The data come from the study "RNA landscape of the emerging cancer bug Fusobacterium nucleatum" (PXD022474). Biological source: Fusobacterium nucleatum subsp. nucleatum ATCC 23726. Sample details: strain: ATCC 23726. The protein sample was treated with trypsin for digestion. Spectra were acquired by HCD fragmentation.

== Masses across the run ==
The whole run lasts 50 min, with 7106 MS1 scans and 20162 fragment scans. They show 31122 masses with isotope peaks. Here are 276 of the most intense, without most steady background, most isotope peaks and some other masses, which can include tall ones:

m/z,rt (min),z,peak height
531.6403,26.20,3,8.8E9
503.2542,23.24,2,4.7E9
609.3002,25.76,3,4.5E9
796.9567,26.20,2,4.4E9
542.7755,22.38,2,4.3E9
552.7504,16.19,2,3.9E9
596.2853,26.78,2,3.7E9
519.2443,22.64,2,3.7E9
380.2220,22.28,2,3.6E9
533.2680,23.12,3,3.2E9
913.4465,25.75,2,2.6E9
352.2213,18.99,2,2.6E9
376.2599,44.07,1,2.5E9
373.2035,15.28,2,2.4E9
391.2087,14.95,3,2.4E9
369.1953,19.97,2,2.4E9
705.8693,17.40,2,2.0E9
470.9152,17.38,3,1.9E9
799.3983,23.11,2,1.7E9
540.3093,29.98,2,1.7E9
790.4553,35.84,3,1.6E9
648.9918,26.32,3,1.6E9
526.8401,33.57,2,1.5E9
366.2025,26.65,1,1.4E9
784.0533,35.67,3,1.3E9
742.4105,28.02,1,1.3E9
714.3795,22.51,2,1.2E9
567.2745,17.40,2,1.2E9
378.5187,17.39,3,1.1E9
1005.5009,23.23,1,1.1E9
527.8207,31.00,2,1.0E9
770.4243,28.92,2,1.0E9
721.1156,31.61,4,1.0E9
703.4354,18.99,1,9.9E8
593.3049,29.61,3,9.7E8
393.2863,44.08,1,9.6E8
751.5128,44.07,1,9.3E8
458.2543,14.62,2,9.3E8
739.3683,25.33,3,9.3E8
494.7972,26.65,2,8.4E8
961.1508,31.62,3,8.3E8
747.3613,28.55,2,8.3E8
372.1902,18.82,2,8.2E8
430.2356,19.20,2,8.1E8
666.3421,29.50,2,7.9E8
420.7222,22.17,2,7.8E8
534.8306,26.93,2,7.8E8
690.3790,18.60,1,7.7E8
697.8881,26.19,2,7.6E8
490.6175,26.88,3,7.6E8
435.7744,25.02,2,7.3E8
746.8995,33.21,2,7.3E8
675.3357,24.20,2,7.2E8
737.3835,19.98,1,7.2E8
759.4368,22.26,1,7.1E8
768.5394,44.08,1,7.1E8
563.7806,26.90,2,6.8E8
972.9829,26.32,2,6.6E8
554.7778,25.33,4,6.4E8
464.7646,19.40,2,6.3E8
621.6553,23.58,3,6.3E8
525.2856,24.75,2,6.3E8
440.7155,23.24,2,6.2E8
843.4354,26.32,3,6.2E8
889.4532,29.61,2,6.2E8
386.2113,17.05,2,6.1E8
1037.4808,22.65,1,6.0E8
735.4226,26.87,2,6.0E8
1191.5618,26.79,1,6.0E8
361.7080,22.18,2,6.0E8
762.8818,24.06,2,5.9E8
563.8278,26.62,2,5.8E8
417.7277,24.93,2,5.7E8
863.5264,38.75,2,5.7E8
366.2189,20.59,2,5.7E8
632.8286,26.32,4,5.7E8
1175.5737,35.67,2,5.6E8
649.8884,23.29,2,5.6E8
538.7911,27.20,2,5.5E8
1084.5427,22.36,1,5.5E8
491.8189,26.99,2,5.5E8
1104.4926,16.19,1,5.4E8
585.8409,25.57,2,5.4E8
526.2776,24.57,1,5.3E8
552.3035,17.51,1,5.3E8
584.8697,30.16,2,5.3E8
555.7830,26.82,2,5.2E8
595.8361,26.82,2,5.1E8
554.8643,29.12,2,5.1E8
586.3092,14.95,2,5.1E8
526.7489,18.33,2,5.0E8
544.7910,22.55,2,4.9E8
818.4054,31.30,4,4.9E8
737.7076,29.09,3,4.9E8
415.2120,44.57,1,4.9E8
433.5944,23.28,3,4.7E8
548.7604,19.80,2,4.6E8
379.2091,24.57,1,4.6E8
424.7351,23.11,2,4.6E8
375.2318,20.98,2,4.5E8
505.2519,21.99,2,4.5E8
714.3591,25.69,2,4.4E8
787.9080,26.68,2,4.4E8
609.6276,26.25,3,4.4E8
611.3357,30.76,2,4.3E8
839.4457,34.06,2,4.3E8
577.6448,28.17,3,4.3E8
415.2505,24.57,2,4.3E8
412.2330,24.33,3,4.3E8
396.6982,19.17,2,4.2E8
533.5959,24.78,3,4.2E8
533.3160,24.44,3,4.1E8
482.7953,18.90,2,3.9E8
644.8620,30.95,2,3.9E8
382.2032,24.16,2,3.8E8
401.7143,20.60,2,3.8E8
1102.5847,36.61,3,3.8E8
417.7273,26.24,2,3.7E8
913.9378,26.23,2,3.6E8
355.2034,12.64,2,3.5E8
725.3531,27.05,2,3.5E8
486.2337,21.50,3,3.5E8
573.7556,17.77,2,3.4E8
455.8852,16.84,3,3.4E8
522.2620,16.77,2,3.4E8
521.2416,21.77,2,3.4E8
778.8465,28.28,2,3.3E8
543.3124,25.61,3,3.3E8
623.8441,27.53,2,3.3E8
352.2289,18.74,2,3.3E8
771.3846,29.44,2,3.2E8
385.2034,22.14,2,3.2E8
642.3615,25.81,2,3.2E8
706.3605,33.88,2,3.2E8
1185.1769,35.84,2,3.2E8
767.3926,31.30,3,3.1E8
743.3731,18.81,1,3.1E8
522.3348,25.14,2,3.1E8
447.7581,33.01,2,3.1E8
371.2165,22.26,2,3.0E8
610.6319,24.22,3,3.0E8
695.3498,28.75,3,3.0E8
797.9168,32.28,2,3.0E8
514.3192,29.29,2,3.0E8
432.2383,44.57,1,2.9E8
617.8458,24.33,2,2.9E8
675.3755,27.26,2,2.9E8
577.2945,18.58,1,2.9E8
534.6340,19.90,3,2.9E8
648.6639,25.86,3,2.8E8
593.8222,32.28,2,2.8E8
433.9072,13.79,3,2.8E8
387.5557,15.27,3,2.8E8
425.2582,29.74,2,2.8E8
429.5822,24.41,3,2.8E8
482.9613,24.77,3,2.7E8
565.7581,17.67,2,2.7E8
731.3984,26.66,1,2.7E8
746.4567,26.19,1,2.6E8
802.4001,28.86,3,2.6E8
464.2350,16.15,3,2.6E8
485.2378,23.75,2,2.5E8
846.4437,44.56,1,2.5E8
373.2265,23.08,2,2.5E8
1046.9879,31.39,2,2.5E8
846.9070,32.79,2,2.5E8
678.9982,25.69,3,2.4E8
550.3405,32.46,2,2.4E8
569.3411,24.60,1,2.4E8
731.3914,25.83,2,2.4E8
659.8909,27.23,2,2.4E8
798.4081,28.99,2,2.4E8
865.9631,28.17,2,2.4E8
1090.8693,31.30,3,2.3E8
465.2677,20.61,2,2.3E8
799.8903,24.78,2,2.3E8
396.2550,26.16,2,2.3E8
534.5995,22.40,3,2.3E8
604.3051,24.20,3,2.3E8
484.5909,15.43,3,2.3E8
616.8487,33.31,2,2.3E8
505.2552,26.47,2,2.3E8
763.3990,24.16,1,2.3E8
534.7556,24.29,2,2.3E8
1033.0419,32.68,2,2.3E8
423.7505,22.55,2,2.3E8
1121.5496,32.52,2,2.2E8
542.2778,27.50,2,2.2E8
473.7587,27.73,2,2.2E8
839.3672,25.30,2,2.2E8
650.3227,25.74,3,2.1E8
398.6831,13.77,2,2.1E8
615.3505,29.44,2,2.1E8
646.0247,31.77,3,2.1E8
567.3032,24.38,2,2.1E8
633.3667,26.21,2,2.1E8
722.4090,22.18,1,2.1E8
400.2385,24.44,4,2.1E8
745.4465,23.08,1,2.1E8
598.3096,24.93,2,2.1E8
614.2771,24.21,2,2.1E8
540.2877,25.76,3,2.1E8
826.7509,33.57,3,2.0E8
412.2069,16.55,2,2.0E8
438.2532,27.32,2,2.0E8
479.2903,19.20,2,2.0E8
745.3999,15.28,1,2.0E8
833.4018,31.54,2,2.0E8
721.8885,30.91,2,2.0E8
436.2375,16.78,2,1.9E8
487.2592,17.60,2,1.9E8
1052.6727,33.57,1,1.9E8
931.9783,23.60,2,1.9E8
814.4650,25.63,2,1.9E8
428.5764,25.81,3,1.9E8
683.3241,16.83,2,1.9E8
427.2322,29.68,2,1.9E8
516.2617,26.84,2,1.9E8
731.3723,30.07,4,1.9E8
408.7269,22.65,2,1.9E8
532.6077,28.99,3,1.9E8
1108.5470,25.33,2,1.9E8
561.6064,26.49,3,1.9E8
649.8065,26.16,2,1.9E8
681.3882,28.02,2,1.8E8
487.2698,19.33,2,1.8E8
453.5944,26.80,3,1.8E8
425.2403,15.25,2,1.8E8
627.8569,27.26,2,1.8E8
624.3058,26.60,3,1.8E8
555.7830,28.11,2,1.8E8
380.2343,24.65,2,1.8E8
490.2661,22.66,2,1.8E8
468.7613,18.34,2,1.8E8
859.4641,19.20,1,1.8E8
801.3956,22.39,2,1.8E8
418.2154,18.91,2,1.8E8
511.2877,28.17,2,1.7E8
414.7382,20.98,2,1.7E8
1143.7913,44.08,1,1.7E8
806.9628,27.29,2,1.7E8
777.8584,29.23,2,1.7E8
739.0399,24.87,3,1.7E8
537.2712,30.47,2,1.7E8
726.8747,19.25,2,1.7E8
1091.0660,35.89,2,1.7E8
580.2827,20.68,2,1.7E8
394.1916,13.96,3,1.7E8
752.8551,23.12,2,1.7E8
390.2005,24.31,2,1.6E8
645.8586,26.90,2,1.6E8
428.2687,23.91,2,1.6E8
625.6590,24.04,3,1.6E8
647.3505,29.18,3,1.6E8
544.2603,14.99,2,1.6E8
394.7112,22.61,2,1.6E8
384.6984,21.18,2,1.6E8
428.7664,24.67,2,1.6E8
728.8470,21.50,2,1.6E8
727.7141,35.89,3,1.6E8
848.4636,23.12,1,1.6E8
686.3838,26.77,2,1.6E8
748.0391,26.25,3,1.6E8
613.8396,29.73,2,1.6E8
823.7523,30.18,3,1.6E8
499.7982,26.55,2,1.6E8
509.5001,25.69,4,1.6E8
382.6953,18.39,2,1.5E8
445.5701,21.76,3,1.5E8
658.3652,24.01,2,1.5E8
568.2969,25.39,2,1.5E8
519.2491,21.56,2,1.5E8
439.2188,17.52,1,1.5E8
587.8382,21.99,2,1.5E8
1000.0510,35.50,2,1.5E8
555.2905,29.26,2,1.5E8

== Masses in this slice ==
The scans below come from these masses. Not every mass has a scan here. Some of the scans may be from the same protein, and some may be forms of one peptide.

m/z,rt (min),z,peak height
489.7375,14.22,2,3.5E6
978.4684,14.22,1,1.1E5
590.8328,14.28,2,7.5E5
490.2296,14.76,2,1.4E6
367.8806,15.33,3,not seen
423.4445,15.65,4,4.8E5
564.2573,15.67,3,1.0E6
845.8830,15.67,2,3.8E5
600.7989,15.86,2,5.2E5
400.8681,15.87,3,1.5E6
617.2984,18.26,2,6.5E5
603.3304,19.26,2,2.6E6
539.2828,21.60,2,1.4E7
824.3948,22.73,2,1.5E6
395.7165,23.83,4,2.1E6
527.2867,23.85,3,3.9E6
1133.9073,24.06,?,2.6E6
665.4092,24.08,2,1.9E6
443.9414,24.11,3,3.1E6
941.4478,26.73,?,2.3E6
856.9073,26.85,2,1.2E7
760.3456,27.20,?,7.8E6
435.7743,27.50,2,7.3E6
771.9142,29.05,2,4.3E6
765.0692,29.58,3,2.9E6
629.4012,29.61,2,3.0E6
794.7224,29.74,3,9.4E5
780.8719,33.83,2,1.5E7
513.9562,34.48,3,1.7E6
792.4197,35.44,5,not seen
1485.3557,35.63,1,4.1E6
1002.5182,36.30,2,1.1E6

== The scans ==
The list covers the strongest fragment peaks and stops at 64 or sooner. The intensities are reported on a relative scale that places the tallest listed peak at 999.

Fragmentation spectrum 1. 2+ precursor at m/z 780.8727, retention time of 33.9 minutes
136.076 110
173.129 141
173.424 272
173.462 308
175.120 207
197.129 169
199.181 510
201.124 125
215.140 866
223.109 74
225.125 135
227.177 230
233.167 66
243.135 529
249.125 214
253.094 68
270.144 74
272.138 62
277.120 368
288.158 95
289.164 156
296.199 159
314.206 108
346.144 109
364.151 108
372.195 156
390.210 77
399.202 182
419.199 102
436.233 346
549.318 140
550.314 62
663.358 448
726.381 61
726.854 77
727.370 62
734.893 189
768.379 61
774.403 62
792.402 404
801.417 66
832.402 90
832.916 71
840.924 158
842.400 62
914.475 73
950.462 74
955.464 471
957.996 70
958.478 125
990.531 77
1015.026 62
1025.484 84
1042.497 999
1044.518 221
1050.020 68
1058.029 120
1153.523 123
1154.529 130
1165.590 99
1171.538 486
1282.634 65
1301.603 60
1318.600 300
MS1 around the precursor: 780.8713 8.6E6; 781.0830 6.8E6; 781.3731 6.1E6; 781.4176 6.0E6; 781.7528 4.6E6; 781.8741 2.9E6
Assignment: ELFESYENIFNR (confidence 0.99)
Fragment ions: immonium Y at 136.076, y1 at 175.120, a2 at 215.140, b2-H2O at 225.125, b2 at 243.135, internal-FE-CO at 249.125, y2-NH3 at 272.138, internal-FE at 277.120, y2 at 289.164, internal-FES-H2O at 346.144, internal-FES at 364.151, b3-H2O at 372.195, b3 at 390.210, y3-NH3 at 419.199, y3 at 436.233, y4 at 549.318, y5 at 663.358, y6-H2O at 774.403, y6 at 792.402, y7 at 955.464, y8-NH3 at 1025.484, y8 at 1042.497, y9-H2O at 1153.523, y9-NH3 at 1154.529, y9 at 1171.538, y10-NH3 at 1301.603, y10 at 1318.600

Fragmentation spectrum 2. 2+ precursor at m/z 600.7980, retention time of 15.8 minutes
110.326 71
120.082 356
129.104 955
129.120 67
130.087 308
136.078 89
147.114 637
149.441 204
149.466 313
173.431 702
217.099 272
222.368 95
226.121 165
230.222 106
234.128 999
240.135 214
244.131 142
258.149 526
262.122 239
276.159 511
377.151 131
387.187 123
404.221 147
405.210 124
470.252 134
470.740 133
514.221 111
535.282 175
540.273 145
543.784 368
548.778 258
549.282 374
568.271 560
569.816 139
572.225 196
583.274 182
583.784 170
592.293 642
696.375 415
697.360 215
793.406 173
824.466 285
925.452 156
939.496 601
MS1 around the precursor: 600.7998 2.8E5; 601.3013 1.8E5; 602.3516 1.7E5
Assignment: NFDKKYEEK (confidence 0.99)
Fragment ions: immonium F at 120.082, y1-H2O at 129.104, y1-NH3 at 130.087, immonium Y at 136.078, y1 at 147.114, a2 at 234.128, internal-DK at 244.131, y2-H2O at 258.149, b2 at 262.122, y2 at 276.159, b3 at 377.151, y3-H2O at 387.187, y6-NH3 2+ at 404.221, y3 at 405.210, y7 2+ at 470.252, y8 2+ at 543.784, y4 at 568.271, precursor-NH3 2+ at 592.293, y5 at 696.375, y6 at 824.466, b7 at 925.452, y7 at 939.496

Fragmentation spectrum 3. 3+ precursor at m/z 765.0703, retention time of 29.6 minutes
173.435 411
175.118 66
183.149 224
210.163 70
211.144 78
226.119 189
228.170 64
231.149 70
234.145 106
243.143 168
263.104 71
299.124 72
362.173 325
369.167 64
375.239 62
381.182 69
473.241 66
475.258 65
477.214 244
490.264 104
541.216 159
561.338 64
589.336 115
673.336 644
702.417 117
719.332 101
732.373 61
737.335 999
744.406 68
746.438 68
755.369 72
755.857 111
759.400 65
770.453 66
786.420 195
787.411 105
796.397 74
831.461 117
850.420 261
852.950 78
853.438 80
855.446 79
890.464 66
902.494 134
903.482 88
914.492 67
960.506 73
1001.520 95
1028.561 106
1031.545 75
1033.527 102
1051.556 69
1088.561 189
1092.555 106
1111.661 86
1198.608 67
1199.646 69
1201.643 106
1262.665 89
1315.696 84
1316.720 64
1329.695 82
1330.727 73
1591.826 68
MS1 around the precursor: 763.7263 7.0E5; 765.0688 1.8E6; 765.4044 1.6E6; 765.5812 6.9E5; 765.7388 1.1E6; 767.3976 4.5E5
Assignment: KVFDVIEAEGLNKLPVC(cam)M(ox)SK (confidence 0.99)
Fragment ions: b2-H2O at 210.163, b2-NH3 at 211.144, b2 at 228.170, y2 at 234.145, internal-NK at 243.143, internal-FD at 263.104, internal-VFD at 362.173, y6 2+ at 369.167, b3 at 375.239, y3 at 381.182, b4-NH3 at 473.241, internal-FDVI at 475.258, y4-CH4SO at 477.214, b4 at 490.264, y4 at 541.216, a5 at 561.338, b5 at 589.336, y6-CH4SO at 673.336, b6 at 702.417, y6-H2O at 719.332, y6 at 737.335, precursor-NH3 3+ at 759.400, y7-CH4SO at 786.420, y14 2+ at 796.397, b7 at 831.461, y7 at 850.420, y15 2+ at 852.950, b8 at 902.494, y8-H2O at 960.506, y18-CH4SO 2+ at 1001.520, y9-CH4SO at 1028.561, b9 at 1031.545, y18 2+ at 1033.527, b10 at 1088.561, y9 at 1092.555, b11 at 1201.643, y11 at 1262.665, b12 at 1315.696

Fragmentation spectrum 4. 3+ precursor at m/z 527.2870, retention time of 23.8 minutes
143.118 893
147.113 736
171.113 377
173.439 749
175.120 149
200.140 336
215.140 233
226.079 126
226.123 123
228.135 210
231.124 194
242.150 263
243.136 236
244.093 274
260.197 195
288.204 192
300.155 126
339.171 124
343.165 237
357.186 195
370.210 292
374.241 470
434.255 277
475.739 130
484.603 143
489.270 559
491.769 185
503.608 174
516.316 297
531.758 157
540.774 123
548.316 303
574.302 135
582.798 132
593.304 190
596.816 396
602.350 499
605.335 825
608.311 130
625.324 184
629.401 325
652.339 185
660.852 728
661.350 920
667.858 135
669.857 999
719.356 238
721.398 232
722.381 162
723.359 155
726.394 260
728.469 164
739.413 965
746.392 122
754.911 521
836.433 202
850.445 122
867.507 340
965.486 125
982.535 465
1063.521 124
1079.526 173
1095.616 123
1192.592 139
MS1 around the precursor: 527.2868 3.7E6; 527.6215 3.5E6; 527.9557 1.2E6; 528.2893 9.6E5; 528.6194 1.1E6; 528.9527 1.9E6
Assignment: AGLENLDKHIDNIK (confidence 0.99)
Fragment ions: internal-GL-CO at 143.118, y1 at 147.113, internal-GL at 171.113, internal-NL-CO at 200.140, internal-LE-CO at 215.140, internal-NL at 228.135, b3 at 242.150, internal-LE at 243.136, internal-EN at 244.093, y2 at 260.197, internal-GLE at 300.155, internal-NLD at 343.165, y6 2+ at 370.210, y3 at 374.241, y7 2+ at 434.255, y12 3+ at 484.603, y4 at 489.270, y8 2+ at 491.769, y13 3+ at 503.608, y9 2+ at 548.316, y10-NH3 2+ at 596.816, y5 at 602.350, y10 2+ at 605.335, y11-H2O 2+ at 660.852, y11-NH3 2+ at 661.350, y11 2+ at 669.857, y6-H2O at 721.398, y6-NH3 at 722.381, y12 2+ at 726.394, y6 at 739.413, y13-NH3 2+ at 746.392, y13 2+ at 754.911, y7 at 867.507, y8 at 982.535, y9 at 1095.616

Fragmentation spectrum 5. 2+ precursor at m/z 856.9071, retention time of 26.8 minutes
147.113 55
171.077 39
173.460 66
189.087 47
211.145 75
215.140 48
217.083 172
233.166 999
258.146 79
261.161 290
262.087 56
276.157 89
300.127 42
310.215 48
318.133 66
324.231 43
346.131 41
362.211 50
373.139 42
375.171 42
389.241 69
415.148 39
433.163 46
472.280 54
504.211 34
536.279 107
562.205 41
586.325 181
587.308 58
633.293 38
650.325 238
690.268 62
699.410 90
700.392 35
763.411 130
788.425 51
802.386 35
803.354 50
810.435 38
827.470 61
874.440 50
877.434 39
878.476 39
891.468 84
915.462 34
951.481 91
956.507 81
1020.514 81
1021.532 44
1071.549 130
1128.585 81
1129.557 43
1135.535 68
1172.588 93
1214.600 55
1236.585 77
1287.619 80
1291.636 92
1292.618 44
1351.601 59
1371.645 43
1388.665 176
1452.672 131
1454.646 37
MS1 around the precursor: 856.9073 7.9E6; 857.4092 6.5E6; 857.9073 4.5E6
Assignment: FITDTDEQINM(ox)IEK (confidence 0.99)
Fragment ions: y1 at 147.113, internal-TD-CO at 189.087, internal-IT at 215.140, internal-TD at 217.083, a2 at 233.166, y2-H2O at 258.146, b2 at 261.161, internal-NM(ox) at 262.087, y2 at 276.157, internal-TDT at 318.133, b3 at 362.211, internal-DEQ at 373.139, internal-INM(ox) at 375.171, y3 at 389.241, internal-TDTD at 433.163, y4-CH4SO at 472.280, y4 at 536.279, y5-CH4SO at 586.325, y5-NH3 at 633.293, y5 at 650.325, y6-CH4SO at 699.410, y6 at 763.411, y7-CH4SO at 827.470, y7-NH3 at 874.440, y7 at 891.468, y8-CH4SO at 956.507, y8 at 1020.514, y9 at 1135.535, y10-CH4SO at 1172.588, y10 at 1236.585, y11-CH4SO at 1287.619, y11 at 1351.601, y12-CH4SO at 1388.665, y12 at 1452.672

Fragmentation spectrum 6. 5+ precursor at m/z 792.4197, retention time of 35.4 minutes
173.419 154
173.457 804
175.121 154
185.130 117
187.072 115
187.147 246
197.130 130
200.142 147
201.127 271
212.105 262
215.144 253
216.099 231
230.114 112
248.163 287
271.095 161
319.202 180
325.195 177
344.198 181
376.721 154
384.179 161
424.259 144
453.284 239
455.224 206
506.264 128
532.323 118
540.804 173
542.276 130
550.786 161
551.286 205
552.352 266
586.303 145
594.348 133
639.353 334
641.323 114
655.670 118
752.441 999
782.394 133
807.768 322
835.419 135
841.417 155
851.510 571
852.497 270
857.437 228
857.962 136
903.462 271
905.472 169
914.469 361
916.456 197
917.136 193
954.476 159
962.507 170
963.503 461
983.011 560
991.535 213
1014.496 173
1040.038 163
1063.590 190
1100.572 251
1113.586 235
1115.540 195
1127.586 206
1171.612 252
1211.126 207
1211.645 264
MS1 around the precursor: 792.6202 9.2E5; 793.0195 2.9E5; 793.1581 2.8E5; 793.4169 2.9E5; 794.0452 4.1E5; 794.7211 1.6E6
Assignment: DAIKPNLVQTLENTPVFIHGGPFANIAHGC(cam)NSILATK (confidence 0.90)
Fragment ions: internal-AI at 185.130, b2 at 187.072, internal-TL-CO at 187.147, internal-PV at 197.130, internal-SI at 201.127, internal-PN at 212.105, internal-TL at 215.144, internal-NT at 216.099, y2 at 248.163, y3 at 319.202, internal-PVF at 344.198, b7 2+ at 376.721, internal-PNLV at 424.259, internal-IKPN at 453.284, b10 2+ at 540.804, y10-NH3 2+ at 542.276, y10 2+ at 550.786, y10 2+ M+1 at 551.286, y11 2+ at 586.303, internal-PVFIH at 594.348, b6 at 639.353, y19 3+ at 655.670, b7 at 752.441, y23 3+ at 807.768, b8 at 851.510, y16 2+ at 857.437, y18-H2O 2+ at 905.472, y18 2+ at 914.469, y9 at 963.503, y19 2+ at 983.011, b10-NH3 at 1063.590, y10 at 1100.572, y11 at 1171.612, y23 2+ at 1211.126

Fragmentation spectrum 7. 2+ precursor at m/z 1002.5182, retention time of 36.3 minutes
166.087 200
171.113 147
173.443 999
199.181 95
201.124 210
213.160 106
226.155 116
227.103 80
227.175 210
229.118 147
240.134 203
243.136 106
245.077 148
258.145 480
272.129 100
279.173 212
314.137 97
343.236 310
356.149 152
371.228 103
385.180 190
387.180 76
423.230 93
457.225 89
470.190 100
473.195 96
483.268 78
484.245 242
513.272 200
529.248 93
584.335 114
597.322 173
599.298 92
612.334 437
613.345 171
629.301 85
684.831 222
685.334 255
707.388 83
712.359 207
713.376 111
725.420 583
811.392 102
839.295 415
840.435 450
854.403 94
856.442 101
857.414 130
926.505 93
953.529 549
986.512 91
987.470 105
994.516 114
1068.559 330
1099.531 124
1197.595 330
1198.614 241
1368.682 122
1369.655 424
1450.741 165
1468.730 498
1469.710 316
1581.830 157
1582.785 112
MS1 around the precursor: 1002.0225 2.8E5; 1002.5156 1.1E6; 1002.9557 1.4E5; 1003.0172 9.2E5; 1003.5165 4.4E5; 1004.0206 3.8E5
Assignment: KPSAEVIDIDEN(deam)GVISGLF (confidence 0.85); or other (confidence 0.15)
Fragment ions: y1 at 166.087, b2 at 226.155, internal-ISG-H2O at 240.134, internal-ISG at 258.145, y2 at 279.173, internal-ISGL at 371.228, y4 at 423.230, internal-PSAEV at 484.245, b5 at 513.272, internal-PSAEVI at 597.322, b11 2+ at 599.298, b6 at 612.334, b13 2+ at 685.334, b7 at 725.420, b8 at 840.435, b9 at 953.529, b10 at 1068.559, b11 at 1197.595, b13 at 1369.655, b14 at 1468.730, b15 at 1581.830

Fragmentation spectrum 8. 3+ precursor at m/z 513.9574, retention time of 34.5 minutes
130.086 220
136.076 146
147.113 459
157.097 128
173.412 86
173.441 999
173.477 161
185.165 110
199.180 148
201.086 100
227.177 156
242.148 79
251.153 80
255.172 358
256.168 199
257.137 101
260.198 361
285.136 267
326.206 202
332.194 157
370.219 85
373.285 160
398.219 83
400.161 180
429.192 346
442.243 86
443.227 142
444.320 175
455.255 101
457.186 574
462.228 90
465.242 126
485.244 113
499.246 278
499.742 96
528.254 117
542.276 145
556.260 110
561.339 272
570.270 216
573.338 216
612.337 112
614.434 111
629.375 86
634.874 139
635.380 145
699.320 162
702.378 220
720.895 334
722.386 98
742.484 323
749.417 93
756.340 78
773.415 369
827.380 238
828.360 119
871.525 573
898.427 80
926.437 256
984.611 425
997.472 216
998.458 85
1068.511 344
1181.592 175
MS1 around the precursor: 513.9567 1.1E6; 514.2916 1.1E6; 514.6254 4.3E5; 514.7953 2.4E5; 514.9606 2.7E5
Assignment: VGDFHIEGAVAALLK (confidence 0.99)
Fragment ions: y1-NH3 at 130.086, y1 at 147.113, b2 at 157.097, internal-AAL at 256.168, y2 at 260.198, y3 at 373.285, internal-FHI at 398.219, internal-DFH at 400.161, y4 at 444.320, internal-GDFH at 457.186, a5 at 528.254, b5 at 556.260, y11 2+ at 561.339, y6 at 614.434, y12 2+ at 634.874, y12 2+ M+1 at 635.380, y14 2+ at 720.895, y8 at 742.484, y9 at 871.525, b9 at 926.437, y10 at 984.611

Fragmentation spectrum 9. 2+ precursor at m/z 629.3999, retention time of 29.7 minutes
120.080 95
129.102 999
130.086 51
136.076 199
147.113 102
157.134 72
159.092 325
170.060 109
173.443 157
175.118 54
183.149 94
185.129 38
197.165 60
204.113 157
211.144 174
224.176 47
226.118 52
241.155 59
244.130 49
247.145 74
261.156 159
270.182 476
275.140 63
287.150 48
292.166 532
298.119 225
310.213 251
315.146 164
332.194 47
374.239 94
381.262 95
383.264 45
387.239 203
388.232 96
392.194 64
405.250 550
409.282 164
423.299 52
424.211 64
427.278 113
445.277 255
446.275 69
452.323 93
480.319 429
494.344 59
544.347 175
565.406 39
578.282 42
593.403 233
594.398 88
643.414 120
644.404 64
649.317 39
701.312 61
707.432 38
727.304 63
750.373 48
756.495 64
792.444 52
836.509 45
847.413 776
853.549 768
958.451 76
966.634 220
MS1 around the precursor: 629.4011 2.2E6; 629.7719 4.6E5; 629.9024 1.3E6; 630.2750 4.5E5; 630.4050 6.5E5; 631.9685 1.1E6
Assignment: YKLPLVVAINK (confidence 0.99)
Fragment ions: y1-H2O at 129.102, y1-NH3 at 130.086, immonium Y at 136.076, y1 at 147.113, y2-NH3 at 244.130, y2 at 261.156, internal-VVA at 270.182, b2-NH3 at 275.140, b2 at 292.166, internal-PLV at 310.213, y3 at 374.239, internal-LVVA at 383.264, b3-H2O at 387.239, b3 at 405.250, internal-PLVV at 409.282, internal-LPLV at 423.299, y8 2+ at 427.278, y4 at 445.277, internal-KLPL at 452.323, internal-PLVVA at 480.319, y5 at 544.347, internal-PLVVAI at 593.403, y6 at 643.414, y7 at 756.495, y8 at 853.549, y9 at 966.634

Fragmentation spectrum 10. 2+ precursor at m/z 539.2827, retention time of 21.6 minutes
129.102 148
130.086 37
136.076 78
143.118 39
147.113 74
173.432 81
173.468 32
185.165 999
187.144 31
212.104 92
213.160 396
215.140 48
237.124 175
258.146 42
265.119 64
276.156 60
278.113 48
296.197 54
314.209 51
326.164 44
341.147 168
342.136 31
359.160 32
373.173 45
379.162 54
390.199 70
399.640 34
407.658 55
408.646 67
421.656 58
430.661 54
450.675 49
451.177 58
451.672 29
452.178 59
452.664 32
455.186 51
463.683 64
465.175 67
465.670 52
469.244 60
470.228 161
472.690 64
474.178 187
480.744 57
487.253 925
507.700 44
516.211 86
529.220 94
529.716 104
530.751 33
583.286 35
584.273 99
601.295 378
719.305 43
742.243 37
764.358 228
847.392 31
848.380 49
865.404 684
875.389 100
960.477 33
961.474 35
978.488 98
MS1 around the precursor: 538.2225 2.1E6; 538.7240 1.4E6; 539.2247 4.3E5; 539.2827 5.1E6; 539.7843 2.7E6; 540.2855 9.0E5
Assignment: VLTYNPNEK (confidence 0.99)
Fragment ions: y1-H2O at 129.102, y1-NH3 at 130.086, immonium Y at 136.076, y1 at 147.113, a2 at 185.165, internal-LT-CO at 187.144, internal-NP at 212.104, b2 at 213.160, internal-LT at 215.140, internal-TY-CO at 237.124, y2-H2O at 258.146, internal-TY at 265.119, y2 at 276.156, internal-YN at 278.113, b3-H2O at 296.197, b3 at 314.209, internal-PNE at 341.147, y3-NH3 at 373.173, internal-TYN at 379.162, y3 at 390.199, internal-NPNE at 455.186, y4-H2O at 469.244, y4-NH3 at 470.228, y8-H2O 2+ at 480.744, y4 at 487.253, y5-H2O at 583.286, y5-NH3 at 584.273, y5 at 601.295, y6 at 764.358, y7-H2O at 847.392, y7-NH3 at 848.380, y7 at 865.404, y8-H2O at 960.477, y8-H2O M+1 at 961.474, y8 at 978.488

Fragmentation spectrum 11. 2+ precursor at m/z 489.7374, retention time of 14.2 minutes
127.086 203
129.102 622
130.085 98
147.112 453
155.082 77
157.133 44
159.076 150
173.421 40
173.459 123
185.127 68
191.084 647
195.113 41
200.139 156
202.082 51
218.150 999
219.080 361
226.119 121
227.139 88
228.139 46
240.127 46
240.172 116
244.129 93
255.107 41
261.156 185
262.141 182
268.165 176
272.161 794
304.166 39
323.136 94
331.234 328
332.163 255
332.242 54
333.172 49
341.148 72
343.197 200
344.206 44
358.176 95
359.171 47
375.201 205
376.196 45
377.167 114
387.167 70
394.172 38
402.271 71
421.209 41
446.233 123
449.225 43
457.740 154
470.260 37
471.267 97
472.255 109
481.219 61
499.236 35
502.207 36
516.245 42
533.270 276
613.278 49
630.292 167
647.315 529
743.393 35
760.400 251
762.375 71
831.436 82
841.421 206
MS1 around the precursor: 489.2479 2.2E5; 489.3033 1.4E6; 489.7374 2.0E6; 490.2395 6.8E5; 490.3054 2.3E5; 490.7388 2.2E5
Assignment: M(ox)AINSANNK (confidence 0.99)
Fragment ions: y1-H2O at 129.102, y1-NH3 at 130.085, y1 at 147.112, b2-CH4SO at 155.082, a2 at 191.084, b2 at 219.080, y2-NH3 at 244.129, y2 at 261.156, b3-CH4SO at 268.165, a3 at 304.166, b3 at 332.163, y3-NH3 at 358.176, y3 at 375.201, y4 at 446.233, precursor-CH4SO 2+ at 457.740, precursor-NH3 2+ at 481.219, y5-NH3 at 516.245, y5 at 533.270, y6-NH3 at 630.292, y6 at 647.315, y7 at 760.400, y8 at 831.436

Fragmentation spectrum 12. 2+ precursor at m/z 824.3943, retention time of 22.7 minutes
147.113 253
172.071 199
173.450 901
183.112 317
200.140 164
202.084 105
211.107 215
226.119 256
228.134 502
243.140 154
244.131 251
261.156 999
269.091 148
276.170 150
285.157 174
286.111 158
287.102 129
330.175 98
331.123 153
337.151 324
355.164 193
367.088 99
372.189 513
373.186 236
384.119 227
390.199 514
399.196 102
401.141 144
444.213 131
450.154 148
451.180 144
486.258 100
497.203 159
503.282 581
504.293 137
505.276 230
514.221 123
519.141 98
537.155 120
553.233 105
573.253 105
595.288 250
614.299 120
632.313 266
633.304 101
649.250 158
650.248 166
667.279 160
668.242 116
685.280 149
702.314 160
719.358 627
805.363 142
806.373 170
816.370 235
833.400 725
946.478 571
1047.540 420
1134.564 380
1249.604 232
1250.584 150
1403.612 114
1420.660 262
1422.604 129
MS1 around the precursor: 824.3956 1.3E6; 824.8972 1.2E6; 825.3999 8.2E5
Assignment: INGNDSTLNSEIENK (confidence 0.99)
Fragment ions: y1 at 147.113, internal-NG at 172.071, a2 at 200.140, internal-NS at 202.084, b2-NH3 at 211.107, b2 at 228.134, y2-NH3 at 244.131, y2 at 261.156, b3 at 285.157, internal-NSE at 331.123, y3-H2O at 372.189, y3 at 390.199, b4 at 399.196, internal-NGND at 401.141, y4-NH3 at 486.258, b5-NH3 at 497.203, y4 at 503.282, b5 at 514.221, y5 at 632.313, b7-NH3 at 685.280, b7 at 702.314, y6 at 719.358, y7-NH3 at 816.370, y7 at 833.400, y8 at 946.478, y9 at 1047.540, y10 at 1134.564, y11 at 1249.604, y13-NH3 at 1403.612, y13 at 1420.660

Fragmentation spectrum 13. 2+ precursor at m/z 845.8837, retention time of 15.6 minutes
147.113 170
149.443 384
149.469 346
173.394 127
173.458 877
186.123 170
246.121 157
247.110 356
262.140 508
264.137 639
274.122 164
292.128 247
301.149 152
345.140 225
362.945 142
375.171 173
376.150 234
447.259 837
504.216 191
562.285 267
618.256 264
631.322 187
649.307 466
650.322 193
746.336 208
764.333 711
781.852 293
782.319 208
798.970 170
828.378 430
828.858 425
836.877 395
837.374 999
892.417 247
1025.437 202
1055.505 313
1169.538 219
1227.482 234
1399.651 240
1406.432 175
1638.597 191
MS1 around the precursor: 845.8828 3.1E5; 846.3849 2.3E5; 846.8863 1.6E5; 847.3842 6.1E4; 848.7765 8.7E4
Assignment: QYTENYKDSN(deam)GKDK (confidence 0.99)
Fragment ions: y1 at 147.113, internal-GK at 186.123, y2 at 262.140, a2 at 264.137, b2-H2O at 274.122, b2 at 292.128, internal-N(deam)GK at 301.149, internal-TEN at 345.140, b3-H2O at 375.171, b3-NH3 at 376.150, y4 at 447.259, b4-H2O at 504.216, y5 at 562.285, b5-H2O at 618.256, y6 at 649.307, y7-H2O at 746.336, y7 at 764.333, y13 2+ at 781.852, precursor-H2O 2+ at 836.877, precursor-NH3 2+ at 837.374, b8-NH3 at 1025.437, y9 at 1055.505, y10 at 1169.538, b10-NH3 at 1227.482, y12 at 1399.651

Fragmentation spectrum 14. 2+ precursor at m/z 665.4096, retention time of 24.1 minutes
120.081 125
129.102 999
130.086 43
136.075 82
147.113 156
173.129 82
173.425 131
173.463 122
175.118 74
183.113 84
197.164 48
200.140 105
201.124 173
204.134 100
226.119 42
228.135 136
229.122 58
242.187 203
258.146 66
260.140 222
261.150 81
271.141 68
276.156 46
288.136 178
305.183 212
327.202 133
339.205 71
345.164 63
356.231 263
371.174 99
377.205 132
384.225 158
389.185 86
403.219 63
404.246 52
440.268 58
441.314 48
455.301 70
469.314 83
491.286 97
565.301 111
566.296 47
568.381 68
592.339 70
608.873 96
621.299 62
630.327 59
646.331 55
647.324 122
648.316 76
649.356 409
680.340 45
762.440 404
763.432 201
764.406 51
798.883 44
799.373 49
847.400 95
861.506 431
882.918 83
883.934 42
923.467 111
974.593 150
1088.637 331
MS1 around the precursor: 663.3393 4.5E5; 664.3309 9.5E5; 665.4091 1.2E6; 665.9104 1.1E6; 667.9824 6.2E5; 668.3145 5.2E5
Assignment: IKNIVIGTSVTGK (confidence 0.99)
Fragment ions: y1-H2O at 129.102, y1-NH3 at 130.086, y1 at 147.113, y2 at 204.134, b2 at 242.187, internal-VTG at 258.146, y3 at 305.183, internal-NIV at 327.202, b3-NH3 at 339.205, b3 at 356.231, y4 at 404.246, internal-KNIV at 455.301, b4 at 469.314, y5 at 491.286, b5 at 568.381, y6 at 592.339, y12 2+ at 608.873, y7 at 649.356, y8 at 762.440, y9 at 861.506, y10 at 974.593, y11 at 1088.637

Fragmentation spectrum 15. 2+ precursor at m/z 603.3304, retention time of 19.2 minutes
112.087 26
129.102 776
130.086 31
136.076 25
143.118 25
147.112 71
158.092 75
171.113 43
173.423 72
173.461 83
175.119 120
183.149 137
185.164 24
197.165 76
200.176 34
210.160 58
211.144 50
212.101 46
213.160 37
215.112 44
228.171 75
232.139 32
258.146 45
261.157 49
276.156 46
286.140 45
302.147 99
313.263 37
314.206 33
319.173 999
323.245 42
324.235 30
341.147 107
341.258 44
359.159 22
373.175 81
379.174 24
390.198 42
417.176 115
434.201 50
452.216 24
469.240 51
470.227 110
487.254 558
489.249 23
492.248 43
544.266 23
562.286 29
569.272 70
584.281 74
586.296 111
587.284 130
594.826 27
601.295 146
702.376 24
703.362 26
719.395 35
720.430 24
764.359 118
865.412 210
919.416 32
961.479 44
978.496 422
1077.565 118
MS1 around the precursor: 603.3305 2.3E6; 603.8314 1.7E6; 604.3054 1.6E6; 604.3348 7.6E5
Relative to scan 10, this peptide measures about 128.10 Da heavier. Recurring here: that scan's y1, y2, y3, y4, y5, y6, y7 and y8. Moved by the same mass: scan 10's b2 to 341.258 (b3 here).
Assignment: KVLTYNPNEK (confidence 0.99)
Fragment ions: y1-H2O at 129.102, y1-NH3 at 130.086, immonium Y at 136.076, y1 at 147.112, internal-VL-CO at 185.164, a2 at 200.176, b2-H2O at 210.160, b2-NH3 at 211.144, internal-NP at 212.101, internal-VL at 213.160, b2 at 228.171, y2-H2O at 258.146, y2 at 276.156, a3 at 313.263, internal-VLT at 314.206, b3-H2O at 323.245, internal-PNE at 341.147, b3 at 341.258, y3-NH3 at 373.175, y3 at 390.198, y4-H2O at 469.240, y4-NH3 at 470.227, y4 at 487.254, internal-LTYN at 492.248, precursor-NH3 2+ at 594.826, y5 at 601.295, b6-NH3 at 702.376, b6 at 719.395, y6 at 764.359, y7 at 865.412, y8-NH3 at 961.479, y8 at 978.496, y9 at 1077.565

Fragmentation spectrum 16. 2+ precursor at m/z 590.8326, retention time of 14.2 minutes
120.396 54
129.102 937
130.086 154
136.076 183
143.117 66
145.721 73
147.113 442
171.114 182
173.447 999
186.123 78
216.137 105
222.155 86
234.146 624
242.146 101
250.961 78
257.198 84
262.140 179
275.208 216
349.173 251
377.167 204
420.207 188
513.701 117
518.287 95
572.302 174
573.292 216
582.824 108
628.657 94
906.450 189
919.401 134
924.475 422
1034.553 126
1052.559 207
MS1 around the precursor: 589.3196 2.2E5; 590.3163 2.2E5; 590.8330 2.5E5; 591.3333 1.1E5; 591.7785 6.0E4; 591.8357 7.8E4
Assignment: unknown

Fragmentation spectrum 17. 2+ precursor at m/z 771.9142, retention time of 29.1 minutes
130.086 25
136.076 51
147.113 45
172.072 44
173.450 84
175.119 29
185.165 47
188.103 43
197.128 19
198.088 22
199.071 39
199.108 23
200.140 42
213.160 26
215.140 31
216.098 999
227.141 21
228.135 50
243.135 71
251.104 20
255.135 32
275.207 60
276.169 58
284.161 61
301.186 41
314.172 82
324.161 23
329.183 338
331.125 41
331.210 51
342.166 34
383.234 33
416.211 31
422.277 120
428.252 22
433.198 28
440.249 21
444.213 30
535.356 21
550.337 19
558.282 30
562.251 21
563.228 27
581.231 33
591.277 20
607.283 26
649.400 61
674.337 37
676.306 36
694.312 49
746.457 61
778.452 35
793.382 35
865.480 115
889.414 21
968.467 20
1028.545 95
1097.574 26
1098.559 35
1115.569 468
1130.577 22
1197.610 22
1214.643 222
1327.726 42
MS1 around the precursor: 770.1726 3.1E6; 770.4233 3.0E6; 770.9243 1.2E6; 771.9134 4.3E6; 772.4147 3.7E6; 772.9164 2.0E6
Assignment: TNIVSYSENIFKK (confidence 0.99)
Fragment ions: y1-NH3 at 130.086, immonium Y at 136.076, y1 at 147.113, internal-IV-CO at 185.165, a2 at 188.103, b2-H2O at 198.088, b2-NH3 at 199.071, internal-NI-CO at 200.140, internal-IV at 213.160, b2 at 216.098, internal-NI at 228.135, internal-SY at 251.104, y2 at 275.207, internal-FK at 276.169, a3 at 301.186, b3 at 329.183, internal-SEN at 331.125, y3 at 422.277, b4 at 428.252, y4 at 535.356, y9 2+ at 558.282, y5 at 649.400, y6 at 778.452, y7 at 865.480, y8 at 1028.545, y9-H2O at 1097.574, y9-NH3 at 1098.559, y9 at 1115.569, y10-NH3 at 1197.610, y10 at 1214.643, y11 at 1327.726

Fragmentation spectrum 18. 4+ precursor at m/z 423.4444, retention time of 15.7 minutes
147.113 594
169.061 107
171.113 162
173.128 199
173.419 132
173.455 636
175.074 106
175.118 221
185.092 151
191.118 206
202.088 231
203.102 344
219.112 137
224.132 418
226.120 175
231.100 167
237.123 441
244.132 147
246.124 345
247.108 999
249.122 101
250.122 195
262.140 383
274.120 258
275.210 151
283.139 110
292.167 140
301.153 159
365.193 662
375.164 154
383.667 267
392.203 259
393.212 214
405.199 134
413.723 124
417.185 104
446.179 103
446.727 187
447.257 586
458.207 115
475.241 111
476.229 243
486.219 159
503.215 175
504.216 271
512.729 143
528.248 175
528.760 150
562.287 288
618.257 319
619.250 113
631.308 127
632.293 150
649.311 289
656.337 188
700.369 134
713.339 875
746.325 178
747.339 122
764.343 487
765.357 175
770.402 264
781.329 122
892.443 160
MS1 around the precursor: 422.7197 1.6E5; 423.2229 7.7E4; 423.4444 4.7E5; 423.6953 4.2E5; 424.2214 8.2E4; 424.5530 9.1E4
Same neutral mass as scan 13, in a different charge state and at about the same time. Shared peaks include that scan's y1, y2, y4, y5, y6 and y7.
Assignment: QYTENYKDSN(deam)GKDK (confidence 0.99)
Fragment ions: y1 at 147.113, y4 2+ at 224.132, y2-H2O at 244.132, y2 at 262.140, b2-H2O at 274.120, internal-N(deam)GK at 301.153, b3-H2O at 375.164, y8 2+ at 446.727, y4 at 447.257, b4-H2O at 504.216, b8-H2O 2+ at 512.729, y9 2+ at 528.248, y5 at 562.287, b5-H2O at 618.257, y6-H2O at 631.308, y6-NH3 at 632.293, y6 at 649.311, y7-H2O at 746.325, y7 at 764.343, b6-H2O at 781.329, y8 at 892.443

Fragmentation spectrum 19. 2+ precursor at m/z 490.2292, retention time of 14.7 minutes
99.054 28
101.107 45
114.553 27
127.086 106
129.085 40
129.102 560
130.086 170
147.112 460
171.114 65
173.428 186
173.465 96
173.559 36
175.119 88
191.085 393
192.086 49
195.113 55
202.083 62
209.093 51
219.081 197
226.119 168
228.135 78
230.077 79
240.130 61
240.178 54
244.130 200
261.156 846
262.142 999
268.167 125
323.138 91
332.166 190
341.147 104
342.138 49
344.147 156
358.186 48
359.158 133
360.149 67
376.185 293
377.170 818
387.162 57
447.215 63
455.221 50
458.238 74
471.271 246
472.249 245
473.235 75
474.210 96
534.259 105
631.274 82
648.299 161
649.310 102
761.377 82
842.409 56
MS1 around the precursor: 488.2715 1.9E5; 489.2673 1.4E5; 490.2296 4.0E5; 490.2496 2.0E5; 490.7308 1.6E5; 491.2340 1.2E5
Relative to scan 11, the neutral mass is about 0.98 Da heavier. The peaks in common include scan 11's b2, b3, y1 and y2. Moved by the same mass: scan 11's y3 to 376.185, y4 to 447.215, y5 to 534.259, y6 to 648.299, y7 to 761.377.
Assignment: M(ox)AINSAN(deam)NK (confidence 0.70); or M(ox)AINSANN(deam)K (confidence 0.25)
These differ only in where the modification sits.
Fragment ions under the best match: immonium K at 101.107, y1-H2O at 129.102, y1-NH3 at 130.086, y1 at 147.112, a2 at 191.085, a2 M+1 at 192.086, b2 at 219.081, y2-NH3 at 244.130, y2 at 261.156, b3-CH4SO at 268.167, b3 at 332.166, y3-NH3 at 359.158, y3 at 376.185, y4 at 447.215, y5 at 534.259, y6-NH3 at 631.274, y6 at 648.299, y7 at 761.377

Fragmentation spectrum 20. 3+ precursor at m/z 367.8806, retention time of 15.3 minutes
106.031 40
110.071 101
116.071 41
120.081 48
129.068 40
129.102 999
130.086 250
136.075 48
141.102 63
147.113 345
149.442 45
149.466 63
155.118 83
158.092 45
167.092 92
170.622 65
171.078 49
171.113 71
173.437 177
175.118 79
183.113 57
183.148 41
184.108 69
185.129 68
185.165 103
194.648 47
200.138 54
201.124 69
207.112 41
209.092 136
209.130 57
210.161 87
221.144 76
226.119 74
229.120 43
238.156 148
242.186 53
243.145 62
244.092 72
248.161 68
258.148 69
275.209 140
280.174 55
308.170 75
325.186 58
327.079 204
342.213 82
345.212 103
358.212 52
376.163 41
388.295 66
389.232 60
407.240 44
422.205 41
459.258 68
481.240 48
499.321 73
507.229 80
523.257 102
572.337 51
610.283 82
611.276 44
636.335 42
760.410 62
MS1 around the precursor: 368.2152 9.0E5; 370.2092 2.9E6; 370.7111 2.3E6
Assignment: NKVENELKK (confidence 0.75); or other (confidence 0.25)
Fragment ions: y1-H2O at 129.102, y1-NH3 at 130.086, y1 at 147.113, y3 2+ at 194.648, b2-NH3 at 226.119, b2 at 243.145, y2 at 275.209, b3-NH3 at 325.186, b3 at 342.213, y3 at 388.295, y4-H2O at 499.321, y6 at 760.410

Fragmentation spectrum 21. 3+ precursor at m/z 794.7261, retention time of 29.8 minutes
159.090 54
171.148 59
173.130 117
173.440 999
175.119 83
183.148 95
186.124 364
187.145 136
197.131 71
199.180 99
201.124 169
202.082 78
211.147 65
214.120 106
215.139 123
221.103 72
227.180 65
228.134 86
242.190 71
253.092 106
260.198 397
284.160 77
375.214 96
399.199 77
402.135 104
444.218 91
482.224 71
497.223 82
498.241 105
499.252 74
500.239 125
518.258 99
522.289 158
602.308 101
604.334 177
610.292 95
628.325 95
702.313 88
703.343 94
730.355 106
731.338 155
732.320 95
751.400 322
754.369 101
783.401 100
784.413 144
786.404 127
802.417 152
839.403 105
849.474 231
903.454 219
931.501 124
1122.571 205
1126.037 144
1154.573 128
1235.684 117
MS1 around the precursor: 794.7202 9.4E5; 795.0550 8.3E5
Assignment: INGNDSTLNSEIENKFSQEIK selected as M+2 (confidence 0.85); or other (confidence 0.15)
Fragment ions: b2 at 228.134, y2-H2O at 242.190, y2 at 260.198, b4 at 399.199, y5 at 604.334, b7 at 702.313, y6 at 751.400, y13 2+ at 783.401, y9 at 1122.571, y10 at 1235.684

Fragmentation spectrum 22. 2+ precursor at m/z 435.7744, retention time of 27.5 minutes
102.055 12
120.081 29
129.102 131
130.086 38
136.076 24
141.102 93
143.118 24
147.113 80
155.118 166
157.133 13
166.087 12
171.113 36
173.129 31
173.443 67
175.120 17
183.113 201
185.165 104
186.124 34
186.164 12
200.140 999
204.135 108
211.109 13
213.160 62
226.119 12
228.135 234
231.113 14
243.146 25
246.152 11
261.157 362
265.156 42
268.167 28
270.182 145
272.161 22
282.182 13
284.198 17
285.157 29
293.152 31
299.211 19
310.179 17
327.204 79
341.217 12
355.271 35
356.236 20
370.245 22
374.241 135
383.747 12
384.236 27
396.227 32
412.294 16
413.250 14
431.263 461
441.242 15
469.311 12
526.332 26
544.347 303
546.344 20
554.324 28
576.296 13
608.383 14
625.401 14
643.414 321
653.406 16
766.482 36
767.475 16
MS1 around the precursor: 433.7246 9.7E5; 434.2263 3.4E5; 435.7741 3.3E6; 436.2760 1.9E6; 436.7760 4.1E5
Assignment: NIVIGLGGK (confidence 0.99)
Fragment ions: y1-H2O at 129.102, y1-NH3 at 130.086, internal-IG-CO at 143.118, y1 at 147.113, internal-IG at 171.113, internal-IV-CO at 185.165, y2-H2O at 186.124, a2 at 200.140, y2 at 204.135, b2-NH3 at 211.109, internal-IV at 213.160, b2 at 228.135, y3-H2O at 243.146, y3 at 261.157, internal-VIG at 270.182, internal-IGL at 284.198, internal-GLGG at 285.157, a3 at 299.211, b3-NH3 at 310.179, b3 at 327.204, internal-IGLG at 341.217, y8-NH3 2+ at 370.245, y4 at 374.241, y5 at 431.263, y6 at 544.347, y7 at 643.414

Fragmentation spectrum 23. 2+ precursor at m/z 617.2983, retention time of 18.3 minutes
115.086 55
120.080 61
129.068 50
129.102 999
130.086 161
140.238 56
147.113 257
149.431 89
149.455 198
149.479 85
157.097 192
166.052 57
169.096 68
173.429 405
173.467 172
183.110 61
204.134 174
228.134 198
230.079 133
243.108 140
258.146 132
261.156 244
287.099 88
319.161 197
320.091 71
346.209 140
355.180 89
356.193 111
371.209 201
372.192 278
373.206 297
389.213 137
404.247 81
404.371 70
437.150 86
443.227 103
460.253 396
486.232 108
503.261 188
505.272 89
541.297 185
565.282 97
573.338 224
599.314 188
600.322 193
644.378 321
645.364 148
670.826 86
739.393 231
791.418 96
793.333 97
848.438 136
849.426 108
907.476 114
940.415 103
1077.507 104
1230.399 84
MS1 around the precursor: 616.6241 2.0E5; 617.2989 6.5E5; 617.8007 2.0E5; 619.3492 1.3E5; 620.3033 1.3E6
Assignment: GVNDGM(ox)AINAQK (confidence 0.99)
Fragment ions: a2 at 129.102, y1-NH3 at 130.086, y1 at 147.113, b2 at 157.097, y2-NH3 at 258.146, internal-NDG at 287.099, internal-DGM(ox) at 320.091, y3 at 346.209, y4-NH3 at 443.227, y4 at 460.253, y5 at 573.338, y6 at 644.378, y7 at 791.418, y8 at 848.438, y10 at 1077.507

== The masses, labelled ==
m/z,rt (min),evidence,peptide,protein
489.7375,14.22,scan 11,M(ox)AINSANNK,Uncharacterized protein (D5RF13)
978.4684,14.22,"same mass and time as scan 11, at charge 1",M(ox)AINSANNK,Uncharacterized protein (D5RF13)
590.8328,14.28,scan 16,unassigned,-
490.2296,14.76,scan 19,M(ox)AINSAN(deam)NK (site uncertain),Uncharacterized protein (D5RF13)
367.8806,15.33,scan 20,NKVENELKK (uncertain),"Uncharacterized protein (D5RF13), if the peptide is right"
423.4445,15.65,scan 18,QYTENYKDSN(deam)GKDK,Uncharacterized protein (D5RF13)
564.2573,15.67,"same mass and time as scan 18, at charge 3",QYTENYKDSN(deam)GKDK,Uncharacterized protein (D5RF13)
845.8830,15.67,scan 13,QYTENYKDSN(deam)GKDK,Uncharacterized protein (D5RF13)
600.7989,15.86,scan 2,NFDKKYEEK,Uncharacterized protein (D5RF13)
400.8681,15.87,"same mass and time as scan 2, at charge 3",NFDKKYEEK,Uncharacterized protein (D5RF13)
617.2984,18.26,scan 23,GVNDGM(ox)AINAQK,M18 family aminopeptidase (D5RDV7)
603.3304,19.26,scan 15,KVLTYNPNEK,Uncharacterized protein (D5RF13)
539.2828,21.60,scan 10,VLTYNPNEK,Uncharacterized protein (D5RF13)
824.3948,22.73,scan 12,INGNDSTLNSEIENK,Uncharacterized protein (D5RF13)
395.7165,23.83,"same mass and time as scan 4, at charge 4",AGLENLDKHIDNIK,fhs
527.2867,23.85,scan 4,AGLENLDKHIDNIK,fhs
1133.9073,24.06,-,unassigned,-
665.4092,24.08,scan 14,IKNIVIGTSVTGK,fhs
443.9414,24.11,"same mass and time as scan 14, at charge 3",IKNIVIGTSVTGK,fhs
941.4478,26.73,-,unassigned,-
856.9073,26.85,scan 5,FITDTDEQINM(ox)IEK,fhs
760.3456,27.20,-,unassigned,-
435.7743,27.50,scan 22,NIVIGLGGK,fhs
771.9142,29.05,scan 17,TNIVSYSENIFKK,Uncharacterized protein (D5RF13)
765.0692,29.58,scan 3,KVFDVIEAEGLNKLPVC(cam)M(ox)SK,fhs
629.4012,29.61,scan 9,YKLPLVVAINK,fhs
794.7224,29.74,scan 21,INGNDSTLNSEIENKFSQEIK selected as M+2,Uncharacterized protein (D5RF13)
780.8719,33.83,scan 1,ELFESYENIFNR,Uncharacterized protein (D5RF13)
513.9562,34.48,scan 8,VGDFHIEGAVAALLK,fhs
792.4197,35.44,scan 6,DAIKPNLVQTLENTPVFIHGGPFANIAHGC(cam)NSILATK,fhs
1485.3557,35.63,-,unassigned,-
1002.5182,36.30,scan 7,KPSAEVIDIDEN(deam)GVISGLF,fhs

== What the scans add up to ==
- Scans 1, 2, 10, 11, 12, 13, 15, 17, 18, 19 and 21: 9 peptides of Uncharacterized protein (HMPREF0397_1798, D5RF13). These scans cover residues 42-50, 75-86, 163-172, 194-214, 251-277 and 304-312 of its 364 residues. Scan 20 may belong here too.
- Scans 3, 4, 5, 6, 7, 8, 9, 14 and 22: 9 peptides of Formate--tetrahydrofolate ligase (fhs, Q8RHF4). These scans cover residues 174-182, 217-229, 233-284, 342-355, 358-382, 457-476 and 526-544 of its 544 residues.